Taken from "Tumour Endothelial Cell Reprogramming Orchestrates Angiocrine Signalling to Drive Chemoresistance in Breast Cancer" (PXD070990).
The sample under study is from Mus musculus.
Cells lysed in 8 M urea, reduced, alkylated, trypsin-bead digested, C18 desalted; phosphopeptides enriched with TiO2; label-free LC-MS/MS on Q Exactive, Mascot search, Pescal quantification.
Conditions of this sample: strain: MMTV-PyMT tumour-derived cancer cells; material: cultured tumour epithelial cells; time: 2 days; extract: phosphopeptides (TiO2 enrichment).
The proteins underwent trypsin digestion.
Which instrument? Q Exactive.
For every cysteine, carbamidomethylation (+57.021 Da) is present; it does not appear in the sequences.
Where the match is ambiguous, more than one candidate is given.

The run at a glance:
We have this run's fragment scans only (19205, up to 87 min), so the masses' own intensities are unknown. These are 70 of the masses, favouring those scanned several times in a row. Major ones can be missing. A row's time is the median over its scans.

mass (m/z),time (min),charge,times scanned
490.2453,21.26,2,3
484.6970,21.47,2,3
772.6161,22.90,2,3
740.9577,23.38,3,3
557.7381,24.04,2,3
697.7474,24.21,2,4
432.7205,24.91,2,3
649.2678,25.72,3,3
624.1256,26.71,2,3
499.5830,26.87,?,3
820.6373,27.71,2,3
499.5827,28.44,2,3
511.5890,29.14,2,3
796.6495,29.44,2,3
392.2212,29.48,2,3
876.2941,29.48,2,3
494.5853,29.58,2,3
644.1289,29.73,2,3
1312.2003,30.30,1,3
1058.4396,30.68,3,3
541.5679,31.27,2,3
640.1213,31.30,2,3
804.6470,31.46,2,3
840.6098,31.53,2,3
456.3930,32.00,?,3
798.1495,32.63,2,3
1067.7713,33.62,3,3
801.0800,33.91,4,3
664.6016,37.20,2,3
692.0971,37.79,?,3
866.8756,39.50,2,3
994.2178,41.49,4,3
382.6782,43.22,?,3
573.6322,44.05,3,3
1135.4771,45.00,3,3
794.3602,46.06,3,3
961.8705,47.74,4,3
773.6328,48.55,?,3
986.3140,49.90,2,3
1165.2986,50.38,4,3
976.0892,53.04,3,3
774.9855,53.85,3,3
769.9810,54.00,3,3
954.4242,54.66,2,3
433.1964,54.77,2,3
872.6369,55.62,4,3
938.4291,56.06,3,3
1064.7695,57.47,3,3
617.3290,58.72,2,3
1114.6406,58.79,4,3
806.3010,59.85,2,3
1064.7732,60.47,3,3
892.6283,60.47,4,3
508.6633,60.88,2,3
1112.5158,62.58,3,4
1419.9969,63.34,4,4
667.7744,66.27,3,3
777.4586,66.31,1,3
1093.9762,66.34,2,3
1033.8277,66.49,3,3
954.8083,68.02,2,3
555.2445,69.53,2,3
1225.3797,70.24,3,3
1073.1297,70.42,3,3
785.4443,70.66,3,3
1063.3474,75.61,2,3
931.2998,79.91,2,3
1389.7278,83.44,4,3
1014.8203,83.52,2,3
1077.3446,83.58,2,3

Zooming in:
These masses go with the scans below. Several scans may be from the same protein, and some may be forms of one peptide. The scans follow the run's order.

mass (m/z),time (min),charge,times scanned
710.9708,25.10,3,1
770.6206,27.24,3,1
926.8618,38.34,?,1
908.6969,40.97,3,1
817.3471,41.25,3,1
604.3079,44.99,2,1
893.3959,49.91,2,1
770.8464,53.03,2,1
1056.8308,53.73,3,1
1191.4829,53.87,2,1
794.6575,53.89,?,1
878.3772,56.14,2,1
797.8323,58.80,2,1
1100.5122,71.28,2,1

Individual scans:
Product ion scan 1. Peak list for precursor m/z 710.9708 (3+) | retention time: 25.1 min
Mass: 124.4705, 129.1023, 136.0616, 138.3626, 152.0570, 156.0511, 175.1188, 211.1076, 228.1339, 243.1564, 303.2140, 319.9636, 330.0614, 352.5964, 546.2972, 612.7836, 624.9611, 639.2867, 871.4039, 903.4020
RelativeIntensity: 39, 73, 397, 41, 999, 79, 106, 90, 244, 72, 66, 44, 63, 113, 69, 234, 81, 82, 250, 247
Proposed peptide: VQAM(+15.99)QIS(+79.97)EKEDDDNEKR
Certainty: fairly confident
Other possibilities: n/a
Protein: Protein CDV3 (Cdv3, Q4VAA2)
Fragment assignments: 175.1188 -> y_1, 303.2140 -> y_2, 546.2972 -> y_4, 639.2867 -> y_10 2+, 228.1339 -> b_2, 903.4020 -> y_15-H3PO4 2+, 211.1076 -> b_2-NH3

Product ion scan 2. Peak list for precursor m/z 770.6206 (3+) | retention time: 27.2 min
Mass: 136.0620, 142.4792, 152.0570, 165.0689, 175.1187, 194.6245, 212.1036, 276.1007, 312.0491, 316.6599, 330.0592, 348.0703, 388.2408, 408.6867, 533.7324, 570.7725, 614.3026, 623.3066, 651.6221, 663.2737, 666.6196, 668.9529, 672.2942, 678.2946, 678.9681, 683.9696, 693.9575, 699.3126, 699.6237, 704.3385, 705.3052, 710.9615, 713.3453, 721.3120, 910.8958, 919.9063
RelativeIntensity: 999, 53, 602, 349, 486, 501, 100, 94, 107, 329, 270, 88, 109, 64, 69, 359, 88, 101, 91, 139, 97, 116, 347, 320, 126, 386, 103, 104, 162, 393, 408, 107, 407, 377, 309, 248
Proposed peptide: M(+15.99)QNS(+79.97)DDERPQVS(+79.97)DEDGRR
Certainty: fairly confident
Other possibilities: n/a
Protein: RNA polymerase-associated protein LEO1 (Leo1, Q5XJE5)
Fragment assignments: 175.1187 -> y_1, 388.2408 -> y_3, 194.6245 -> y_3 2+, 316.6599 -> y_5 2+, 276.1007 -> b_2, 614.3026 -> y_5-H2O, 408.6867 -> y_7-H3PO4 2+, 570.7725 -> y_10-H3PO4 2+, 713.3453 -> y_12-H3PO4 2+, 212.1036 -> b_2-CH4SO

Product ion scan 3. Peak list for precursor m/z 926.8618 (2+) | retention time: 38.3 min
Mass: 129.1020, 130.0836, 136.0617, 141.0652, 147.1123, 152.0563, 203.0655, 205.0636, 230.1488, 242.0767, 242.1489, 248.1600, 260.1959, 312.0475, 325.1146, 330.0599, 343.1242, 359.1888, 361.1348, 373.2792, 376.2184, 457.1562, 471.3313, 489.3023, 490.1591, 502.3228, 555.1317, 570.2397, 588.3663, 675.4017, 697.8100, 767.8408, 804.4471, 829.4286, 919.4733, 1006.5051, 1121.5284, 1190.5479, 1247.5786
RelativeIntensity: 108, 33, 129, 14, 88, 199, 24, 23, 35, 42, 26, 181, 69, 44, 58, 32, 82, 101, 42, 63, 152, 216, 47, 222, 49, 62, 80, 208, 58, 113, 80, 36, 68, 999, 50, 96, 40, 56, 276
Proposed peptide: DSGTM(+15.99)GS(+79.97)DSDESVIQTK
Certainty: confident
Other possibilities: n/a
Protein: Interferon-induced helicase C domain-containing protein 1 (Ifih1, Q8R5F7)
Fragment assignments: 147.1123 -> y_1, 248.1600 -> y_2, 376.2184 -> y_3, 489.3023 -> y_4, 588.3663 -> y_5, 675.4017 -> y_6, 804.4471 -> y_7, 919.4733 -> y_8, 1006.5051 -> y_9, 1121.5284 -> y_10, 203.0655 -> b_2, 361.1348 -> b_4, 129.1020 -> y_1-H2O, 230.1488 -> y_2-H2O, 359.1888 -> y_3-NH3, 1190.5479 -> y_11-H3PO4, 1247.5786 -> y_12-H3PO4, 697.8100 -> y_13-H3PO4 2+, 242.0767 -> b_3-H2O, 343.1242 -> b_4-H2O, 490.1591 -> b_5-H2O, 205.0636 -> internal-M(+15.99)G, 242.1489 -> internal-IQ

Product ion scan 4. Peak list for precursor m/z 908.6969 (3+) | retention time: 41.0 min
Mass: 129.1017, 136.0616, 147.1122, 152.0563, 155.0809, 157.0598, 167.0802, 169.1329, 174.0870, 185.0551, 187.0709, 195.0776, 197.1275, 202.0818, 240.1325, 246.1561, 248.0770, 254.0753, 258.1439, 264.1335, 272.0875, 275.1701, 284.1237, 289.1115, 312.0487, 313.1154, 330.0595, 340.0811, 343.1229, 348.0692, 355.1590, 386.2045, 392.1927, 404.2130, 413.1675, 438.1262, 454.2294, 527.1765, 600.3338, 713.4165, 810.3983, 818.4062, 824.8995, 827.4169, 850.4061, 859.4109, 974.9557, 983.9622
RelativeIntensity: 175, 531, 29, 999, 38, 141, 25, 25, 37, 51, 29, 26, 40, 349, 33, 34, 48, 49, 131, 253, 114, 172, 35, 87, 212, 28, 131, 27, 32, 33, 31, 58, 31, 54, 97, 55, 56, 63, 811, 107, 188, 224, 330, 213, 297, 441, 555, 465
Proposed peptide: SNSS(+79.97)DAPGEESSS(+79.97)ETEKEIPVEQK
Certainty: doubtful
Other possibilities: SNSS(+79.97)DAPGEESS(+79.97)SETEKEIPVEQK (doubtful); SNSS(+79.97)DAPGEES(+79.97)SSETEKEIPVEQK (doubtful); SNSS(+79.97)DAPGEESSSET(+79.97)EKEIPVEQK (doubtful)
The doubt is over which residue is modified.
Protein: Nucleolar RNA helicase 2 (Ddx21, Q9JIK5), if the peptide is right
Fragment assignments for the leading candidate: 147.1122 -> y_1, 275.1701 -> y_2, 404.2130 -> y_3, 600.3338 -> y_5, 713.4165 -> y_6, 202.0818 -> b_2, 289.1115 -> b_3, 129.1017 -> y_1-H2O, 258.1439 -> y_2-NH3, 386.2045 -> y_3-H2O, 185.0551 -> b_2-NH3, 272.0875 -> b_3-NH3, 174.0870 -> a_2, 284.1237 -> internal-DAP, 355.1590 -> internal-APGE, 413.1675 -> internal-PGEE, 454.2294 -> internal-PVEQ

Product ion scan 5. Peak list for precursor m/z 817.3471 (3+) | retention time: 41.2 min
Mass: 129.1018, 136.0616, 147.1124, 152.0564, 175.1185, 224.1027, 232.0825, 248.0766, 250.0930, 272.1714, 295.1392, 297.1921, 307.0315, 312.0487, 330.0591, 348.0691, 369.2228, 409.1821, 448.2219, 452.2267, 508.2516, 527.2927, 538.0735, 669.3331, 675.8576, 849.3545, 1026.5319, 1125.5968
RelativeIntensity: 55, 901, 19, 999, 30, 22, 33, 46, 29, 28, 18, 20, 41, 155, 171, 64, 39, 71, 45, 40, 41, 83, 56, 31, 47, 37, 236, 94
Proposed peptide: DGVHFLPHASSSAQS(+79.97)PCGSPGM(+15.99)K
Certainty: leaning
Other possibilities: DGVHFLPHASSS(+79.97)AQSPCGSPGM(+15.99)K (doubtful); DGVHFLPHASS(+79.97)SAQSPCGSPGM(+15.99)K (doubtful); DGVHFLPHAS(+79.97)SSAQSPCGSPGM(+15.99)K (doubtful)
The doubt is over which residue is modified.
Protein: Girdin (Ccdc88a, Q5SNZ0)
Fragment assignments for the leading candidate: 147.1124 -> y_1, 448.2219 -> y_4, 849.3545 -> y_8, 409.1821 -> b_4, 669.3331 -> b_6, 452.2267 -> b_8 2+, 129.1018 -> y_1-H2O

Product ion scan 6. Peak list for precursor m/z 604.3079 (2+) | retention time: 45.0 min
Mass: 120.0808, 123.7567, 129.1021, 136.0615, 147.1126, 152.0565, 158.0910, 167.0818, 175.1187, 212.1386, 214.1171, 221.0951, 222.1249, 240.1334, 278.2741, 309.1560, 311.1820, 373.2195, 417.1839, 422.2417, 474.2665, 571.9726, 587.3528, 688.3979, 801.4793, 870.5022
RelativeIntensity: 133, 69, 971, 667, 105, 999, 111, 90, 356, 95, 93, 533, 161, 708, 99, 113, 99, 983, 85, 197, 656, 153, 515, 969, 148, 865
Proposed peptide: (-17.03)-QKS(+79.97)LTLTPTR
Certainty: confident
Other possibilities: n/a
Protein: Girdin (Ccdc88a, Q5SNZ0)
Fragment assignments: 175.1187 -> y_1, 373.2195 -> y_3, 474.2665 -> y_4, 587.3528 -> y_5, 688.3979 -> y_6, 801.4793 -> y_7, 240.1334 -> b_2, 158.0910 -> y_1-NH3, 870.5022 -> y_8-H3PO4, 222.1249 -> b_2-H2O, 309.1560 -> b_3-H3PO4, 422.2417 -> b_4-H3PO4, 212.1386 -> a_2

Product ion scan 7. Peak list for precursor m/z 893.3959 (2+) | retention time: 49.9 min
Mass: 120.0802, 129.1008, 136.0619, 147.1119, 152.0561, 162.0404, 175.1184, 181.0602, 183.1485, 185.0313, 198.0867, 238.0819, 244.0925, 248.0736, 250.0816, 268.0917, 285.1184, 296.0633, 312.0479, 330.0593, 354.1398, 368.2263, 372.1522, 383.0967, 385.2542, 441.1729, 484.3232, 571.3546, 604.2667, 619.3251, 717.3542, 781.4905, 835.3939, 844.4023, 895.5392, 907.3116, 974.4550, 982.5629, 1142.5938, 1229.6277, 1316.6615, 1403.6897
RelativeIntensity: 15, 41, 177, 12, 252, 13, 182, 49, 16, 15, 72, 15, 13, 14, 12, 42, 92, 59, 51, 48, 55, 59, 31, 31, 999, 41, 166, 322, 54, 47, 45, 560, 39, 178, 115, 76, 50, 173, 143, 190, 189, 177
Proposed peptide: S(+79.97)QSSSSCSNPISVPLR
Certainty: confident
Other possibilities: n/a
Protein: Insulin receptor substrate 1 (Irs1, P35569)
Fragment assignments: 175.1184 -> y_1, 385.2542 -> y_3, 484.3232 -> y_4, 571.3546 -> y_5, 781.4905 -> y_7, 895.5392 -> y_8, 982.5629 -> y_9, 1142.5938 -> y_10, 1229.6277 -> y_11, 1316.6615 -> y_12, 1403.6897 -> y_13, 296.0633 -> b_2, 383.0967 -> b_3, 368.2263 -> y_3-NH3, 198.0867 -> b_2-H3PO4, 285.1184 -> b_3-H3PO4, 372.1522 -> b_4-H3PO4, 907.3116 -> b_9-H3PO4, 844.4023 -> prec-H3PO4 2+

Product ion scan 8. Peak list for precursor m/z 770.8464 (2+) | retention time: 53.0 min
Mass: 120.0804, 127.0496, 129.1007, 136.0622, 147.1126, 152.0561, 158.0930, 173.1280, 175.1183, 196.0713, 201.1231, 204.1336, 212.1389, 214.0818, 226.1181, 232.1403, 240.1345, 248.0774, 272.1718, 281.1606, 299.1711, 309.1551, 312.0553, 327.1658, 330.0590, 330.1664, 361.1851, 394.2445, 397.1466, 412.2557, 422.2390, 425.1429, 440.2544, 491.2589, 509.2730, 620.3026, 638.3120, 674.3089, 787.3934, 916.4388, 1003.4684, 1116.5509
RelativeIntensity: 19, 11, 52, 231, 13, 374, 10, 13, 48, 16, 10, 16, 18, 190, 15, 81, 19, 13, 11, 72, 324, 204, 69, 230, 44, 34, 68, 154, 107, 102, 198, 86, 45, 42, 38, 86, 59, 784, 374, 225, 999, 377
Proposed peptide: S(+79.97)SGLISELPSEEGR
Certainty: tentative
Other possibilities: SS(+79.97)GLISELPSEEGR (tentative)
The doubt is over which residue is modified.
Protein: F-actin-uncapping protein LRRC16A (Carmil1, Q6EDY6)
Fragment assignments for the leading candidate: 175.1183 -> y_1, 232.1403 -> y_2, 361.1851 -> y_3, 674.3089 -> y_6, 787.3934 -> y_7, 916.4388 -> y_8, 1003.4684 -> y_9, 1116.5509 -> y_10, 312.0553 -> b_3, 425.1429 -> b_4, 158.0930 -> y_1-NH3, 214.0818 -> b_3-H3PO4, 327.1658 -> b_4-H3PO4, 440.2544 -> b_5-H3PO4, 397.1466 -> a_4, 173.1280 -> internal-IS-CO, 201.1231 -> internal-IS, 330.1664 -> internal-ISE

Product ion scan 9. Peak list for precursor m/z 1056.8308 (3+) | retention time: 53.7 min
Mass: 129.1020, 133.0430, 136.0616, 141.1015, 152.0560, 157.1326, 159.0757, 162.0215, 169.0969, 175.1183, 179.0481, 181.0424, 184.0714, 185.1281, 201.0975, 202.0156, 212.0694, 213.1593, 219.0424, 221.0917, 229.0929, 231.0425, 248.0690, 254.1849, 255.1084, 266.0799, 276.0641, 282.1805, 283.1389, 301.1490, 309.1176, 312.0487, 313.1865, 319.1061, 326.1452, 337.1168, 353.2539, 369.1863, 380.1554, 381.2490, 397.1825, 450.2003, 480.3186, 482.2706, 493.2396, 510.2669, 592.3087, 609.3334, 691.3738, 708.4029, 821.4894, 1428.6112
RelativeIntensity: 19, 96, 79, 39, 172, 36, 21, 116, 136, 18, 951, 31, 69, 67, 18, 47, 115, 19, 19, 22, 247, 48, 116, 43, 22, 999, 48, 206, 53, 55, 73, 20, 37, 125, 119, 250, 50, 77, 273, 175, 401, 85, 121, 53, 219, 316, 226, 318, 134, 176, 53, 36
Proposed peptide: NNPAIVVIGNNGQINYDHQNDGATQALASC
Certainty: fairly confident
Other possibilities: n/a
Protein: Protein ERGIC-53 (Lman1, Q9D0F3)
Fragment assignments: 179.0481 -> y_1, 266.0799 -> y_2, 337.1168 -> y_3, 450.2003 -> y_4, 229.0929 -> b_2, 326.1452 -> b_3, 397.1825 -> b_4, 510.2669 -> b_5, 609.3334 -> b_6, 708.4029 -> b_7, 821.4894 -> b_8, 248.0690 -> y_2-H2O, 319.1061 -> y_3-H2O, 309.1176 -> b_3-NH3, 380.1554 -> b_4-NH3, 493.2396 -> b_5-NH3, 592.3087 -> b_6-NH3, 691.3738 -> b_7-NH3, 201.0975 -> a_2, 369.1863 -> a_4, 482.2706 -> a_5, 141.1015 -> internal-PA-CO, 157.1326 -> internal-AI-CO, 159.0757 -> internal-AS, 169.0969 -> internal-PA, 185.1281 -> internal-AI, 213.1593 -> internal-IV, 282.1805 -> internal-PAI, 283.1389 -> internal-NPA, 301.1490 -> internal-ATQ, 313.1865 -> internal-QAL, 381.2490 -> internal-PAIV, 480.3186 -> internal-PAIVV, 133.0430 -> imm(C(cam))

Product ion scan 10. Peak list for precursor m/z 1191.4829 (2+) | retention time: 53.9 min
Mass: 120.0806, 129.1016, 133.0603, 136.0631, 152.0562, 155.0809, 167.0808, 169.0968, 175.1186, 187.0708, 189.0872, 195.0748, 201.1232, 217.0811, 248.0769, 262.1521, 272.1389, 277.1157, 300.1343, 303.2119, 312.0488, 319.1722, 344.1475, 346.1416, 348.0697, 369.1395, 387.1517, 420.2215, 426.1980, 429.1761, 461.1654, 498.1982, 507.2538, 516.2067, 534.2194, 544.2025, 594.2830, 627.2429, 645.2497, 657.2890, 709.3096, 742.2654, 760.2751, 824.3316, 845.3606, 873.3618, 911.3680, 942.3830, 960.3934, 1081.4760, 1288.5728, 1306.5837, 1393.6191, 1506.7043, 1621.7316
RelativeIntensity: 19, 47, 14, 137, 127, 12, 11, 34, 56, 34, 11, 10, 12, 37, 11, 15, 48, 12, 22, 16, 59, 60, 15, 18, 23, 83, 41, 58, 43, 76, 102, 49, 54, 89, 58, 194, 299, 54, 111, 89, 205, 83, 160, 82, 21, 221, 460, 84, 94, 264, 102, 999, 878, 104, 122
Proposed peptide: DTTS(+79.97)FEDISPQGISDDSSTGSR
Certainty: leaning
Other possibilities: DTT(+79.97)SFEDISPQGISDDSSTGSR (doubtful)
The doubt is over which residue is modified.
Protein: Girdin (Ccdc88a, Q5SNZ0)
Fragment assignments for the leading candidate: 175.1186 -> y_1, 262.1521 -> y_2, 319.1722 -> y_3, 420.2215 -> y_4, 507.2538 -> y_5, 594.2830 -> y_6, 709.3096 -> y_7, 824.3316 -> y_8, 911.3680 -> y_9, 1081.4760 -> y_11, 1306.5837 -> y_13, 1393.6191 -> y_14, 1506.7043 -> y_15, 1621.7316 -> y_16, 217.0811 -> b_2, 1288.5728 -> y_13-H2O, 387.1517 -> b_4-H3PO4, 534.2194 -> b_5-H3PO4, 189.0872 -> a_2, 201.1232 -> internal-IS, 277.1157 -> internal-FE, 120.0806 -> imm(F)

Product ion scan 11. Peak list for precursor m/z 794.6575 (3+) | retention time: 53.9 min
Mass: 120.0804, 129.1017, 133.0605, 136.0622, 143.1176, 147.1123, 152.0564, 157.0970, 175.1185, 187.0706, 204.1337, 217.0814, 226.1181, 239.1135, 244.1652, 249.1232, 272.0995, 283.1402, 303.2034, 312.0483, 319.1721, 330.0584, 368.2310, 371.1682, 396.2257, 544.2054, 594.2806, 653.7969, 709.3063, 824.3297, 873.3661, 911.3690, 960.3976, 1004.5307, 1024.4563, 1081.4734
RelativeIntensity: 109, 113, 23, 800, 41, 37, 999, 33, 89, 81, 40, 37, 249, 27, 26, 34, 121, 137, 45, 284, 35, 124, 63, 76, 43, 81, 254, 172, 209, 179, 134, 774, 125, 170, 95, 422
Proposed peptide: DTTSFEDIS(+79.97)PQGISDDSSTGSR
Certainty: tentative
Other possibilities: DTTS(+79.97)FEDISPQGISDDSSTGSR (doubtful); DTT(+79.97)SFEDISPQGISDDSSTGSR (doubtful)
The doubt is over which residue is modified.
Protein: Girdin (Ccdc88a, Q5SNZ0)
Fragment assignments for the leading candidate: 175.1185 -> y_1, 319.1721 -> y_3, 594.2806 -> y_6, 709.3063 -> y_7, 824.3297 -> y_8, 911.3690 -> y_9, 1024.4563 -> y_10, 1081.4734 -> y_11, 653.7969 -> y_13 2+, 217.0814 -> b_2, 283.1402 -> internal-PQG, 396.2257 -> internal-PQGI, 120.0804 -> imm(F)

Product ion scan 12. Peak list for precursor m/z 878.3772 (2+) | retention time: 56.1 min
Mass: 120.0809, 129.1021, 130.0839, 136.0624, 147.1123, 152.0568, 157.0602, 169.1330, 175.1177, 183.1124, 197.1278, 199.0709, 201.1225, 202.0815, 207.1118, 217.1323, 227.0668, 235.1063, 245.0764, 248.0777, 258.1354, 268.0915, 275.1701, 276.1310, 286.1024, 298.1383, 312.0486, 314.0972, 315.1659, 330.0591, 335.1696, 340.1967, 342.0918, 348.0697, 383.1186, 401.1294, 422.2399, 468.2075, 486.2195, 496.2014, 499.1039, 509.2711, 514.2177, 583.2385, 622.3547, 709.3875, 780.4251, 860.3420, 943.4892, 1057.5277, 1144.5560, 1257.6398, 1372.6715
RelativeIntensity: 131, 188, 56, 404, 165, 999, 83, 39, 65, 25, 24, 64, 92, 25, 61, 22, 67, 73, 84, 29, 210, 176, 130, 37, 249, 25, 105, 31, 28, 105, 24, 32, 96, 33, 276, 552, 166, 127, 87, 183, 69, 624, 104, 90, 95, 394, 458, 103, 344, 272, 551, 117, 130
Proposed peptide: SS(+79.97)EDLSNYASISFQK
Certainty: tentative
Other possibilities: S(+79.97)SEDLSNYASISFQK (tentative)
The doubt is over which residue is modified.
Protein: Insulin receptor substrate 1 (Irs1, P35569)
Fragment assignments for the leading candidate: 147.1123 -> y_1, 275.1701 -> y_2, 422.2399 -> y_3, 509.2711 -> y_4, 622.3547 -> y_5, 709.3875 -> y_6, 780.4251 -> y_7, 943.4892 -> y_8, 1057.5277 -> y_9, 1144.5560 -> y_10, 1257.6398 -> y_11, 1372.6715 -> y_12, 499.1039 -> b_4, 129.1021 -> y_1-H2O, 130.0839 -> y_1-NH3, 157.0602 -> b_2-H3PO4, 286.1024 -> b_3-H3PO4, 401.1294 -> b_4-H3PO4, 514.2177 -> b_5-H3PO4, 183.1124 -> internal-LS-H2O, 201.1225 -> internal-LS, 202.0815 -> internal-SN, 207.1118 -> internal-YA-CO, 227.0668 -> internal-ED-H2O, 235.1063 -> internal-YA, 245.0764 -> internal-ED, 315.1659 -> internal-LSN, 120.0809 -> imm(F)

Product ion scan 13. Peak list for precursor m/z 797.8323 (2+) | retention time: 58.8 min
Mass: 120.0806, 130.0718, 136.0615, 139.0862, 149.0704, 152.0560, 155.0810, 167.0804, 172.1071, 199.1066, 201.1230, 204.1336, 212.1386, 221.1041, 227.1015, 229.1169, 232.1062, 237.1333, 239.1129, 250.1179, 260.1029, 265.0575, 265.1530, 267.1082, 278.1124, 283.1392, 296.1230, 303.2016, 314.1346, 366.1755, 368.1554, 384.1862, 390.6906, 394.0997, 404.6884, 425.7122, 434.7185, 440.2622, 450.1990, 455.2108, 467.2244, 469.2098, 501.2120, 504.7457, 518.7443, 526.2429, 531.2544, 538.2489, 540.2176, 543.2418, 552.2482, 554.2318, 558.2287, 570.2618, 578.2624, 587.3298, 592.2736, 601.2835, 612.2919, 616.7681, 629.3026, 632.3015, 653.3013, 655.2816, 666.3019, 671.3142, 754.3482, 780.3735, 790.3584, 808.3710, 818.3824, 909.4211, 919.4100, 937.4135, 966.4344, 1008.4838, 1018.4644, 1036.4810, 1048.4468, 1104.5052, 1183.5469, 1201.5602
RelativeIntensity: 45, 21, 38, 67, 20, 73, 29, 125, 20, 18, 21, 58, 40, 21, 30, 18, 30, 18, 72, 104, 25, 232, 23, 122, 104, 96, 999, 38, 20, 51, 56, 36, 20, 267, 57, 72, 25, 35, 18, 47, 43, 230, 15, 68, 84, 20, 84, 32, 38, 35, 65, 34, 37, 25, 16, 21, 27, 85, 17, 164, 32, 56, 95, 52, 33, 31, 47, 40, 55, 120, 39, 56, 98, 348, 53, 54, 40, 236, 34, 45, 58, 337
Proposed peptide: none found

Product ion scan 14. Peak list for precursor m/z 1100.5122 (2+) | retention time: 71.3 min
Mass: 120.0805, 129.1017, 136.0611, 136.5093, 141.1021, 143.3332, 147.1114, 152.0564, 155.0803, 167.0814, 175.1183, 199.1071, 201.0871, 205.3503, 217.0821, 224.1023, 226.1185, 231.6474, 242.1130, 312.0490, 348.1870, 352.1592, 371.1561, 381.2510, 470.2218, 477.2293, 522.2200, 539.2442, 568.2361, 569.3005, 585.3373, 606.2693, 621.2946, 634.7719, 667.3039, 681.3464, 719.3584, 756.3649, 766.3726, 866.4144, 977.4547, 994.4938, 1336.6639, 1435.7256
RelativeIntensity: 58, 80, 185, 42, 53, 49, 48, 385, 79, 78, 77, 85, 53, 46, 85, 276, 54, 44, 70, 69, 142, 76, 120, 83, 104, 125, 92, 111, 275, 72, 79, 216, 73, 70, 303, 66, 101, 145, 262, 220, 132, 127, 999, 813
Proposed peptide: AGS(+79.97)PGSEVVTLQQFLEESNK
Certainty: fairly confident
Other possibilities: AGSPGS(+79.97)EVVTLQQFLEESNK (doubtful)
The doubt is over which residue is modified.
Protein: Girdin (Ccdc88a, Q5SNZ0)
Fragment assignments for the leading candidate: 147.1114 -> y_1, 348.1870 -> y_3, 477.2293 -> y_4, 606.2693 -> y_5, 719.3584 -> y_6, 866.4144 -> y_7, 994.4938 -> y_8, 1336.6639 -> y_11, 1435.7256 -> y_12, 129.1017 -> y_1-H2O, 977.4547 -> y_8-NH3, 352.1592 -> b_5-H3PO4, 568.2361 -> b_7-H3PO4, 667.3039 -> b_8-H3PO4, 766.3726 -> b_9-H3PO4, 155.0803 -> internal-PG, 217.0821 -> internal-SE, 224.1023 -> internal-PGS-H2O, 242.1130 -> internal-PGS, 371.1561 -> internal-PGSE, 470.2218 -> internal-PGSEV, 120.0805 -> imm(F)

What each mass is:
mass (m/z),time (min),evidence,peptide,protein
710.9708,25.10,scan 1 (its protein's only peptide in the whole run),VQAM(+15.99)QIS(+79.97)EKEDDDNEKR,Cdv3 (rests on one peptide)
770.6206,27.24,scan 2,M(+15.99)QNS(+79.97)DDERPQVS(+79.97)DEDGRR,Leo1
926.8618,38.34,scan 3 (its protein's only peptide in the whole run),DSGTM(+15.99)GS(+79.97)DSDESVIQTK,Ifih1 (rests on one peptide)
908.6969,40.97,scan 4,SNSS(+79.97)DAPGEESSS(+79.97)ETEKEIPVEQK (only a guess),"Ddx21, if the peptide is right"
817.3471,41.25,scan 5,DGVHFLPHASSSAQS(+79.97)PCGSPGM(+15.99)K (site uncertain),Ccdc88a
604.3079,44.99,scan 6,(-17.03)-QKS(+79.97)LTLTPTR,Ccdc88a
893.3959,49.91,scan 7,S(+79.97)QSSSSCSNPISVPLR,Irs1
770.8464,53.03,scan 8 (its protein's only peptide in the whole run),S(+79.97)SGLISELPSEEGR (site uncertain),Carmil1 (rests on one peptide)
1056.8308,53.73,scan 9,NNPAIVVIGNNGQINYDHQNDGATQALASC,Lman1
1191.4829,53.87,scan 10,DTTS(+79.97)FEDISPQGISDDSSTGSR (site uncertain),Ccdc88a
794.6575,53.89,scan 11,DTTSFEDIS(+79.97)PQGISDDSSTGSR (site uncertain),Ccdc88a
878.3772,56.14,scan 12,SS(+79.97)EDLSNYASISFQK (site uncertain),Irs1
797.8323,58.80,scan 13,unknown,-
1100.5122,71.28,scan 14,AGS(+79.97)PGSEVVTLQQFLEESNK (site uncertain),Ccdc88a

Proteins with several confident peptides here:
- Scans 5, 6, 10, 11 and 14: 4 peptides of Girdin (Ccdc88a, Q5SNZ0). These scans cover residues 219-241, 1415-1424, 1559-1580 and 1675-1694 of its 1873 residues.
- Scans 7 and 12: 2 peptides of Insulin receptor substrate 1 (Irs1, P35569). These scans cover residues 265-280 and 1213-1227 of its 1233 residues.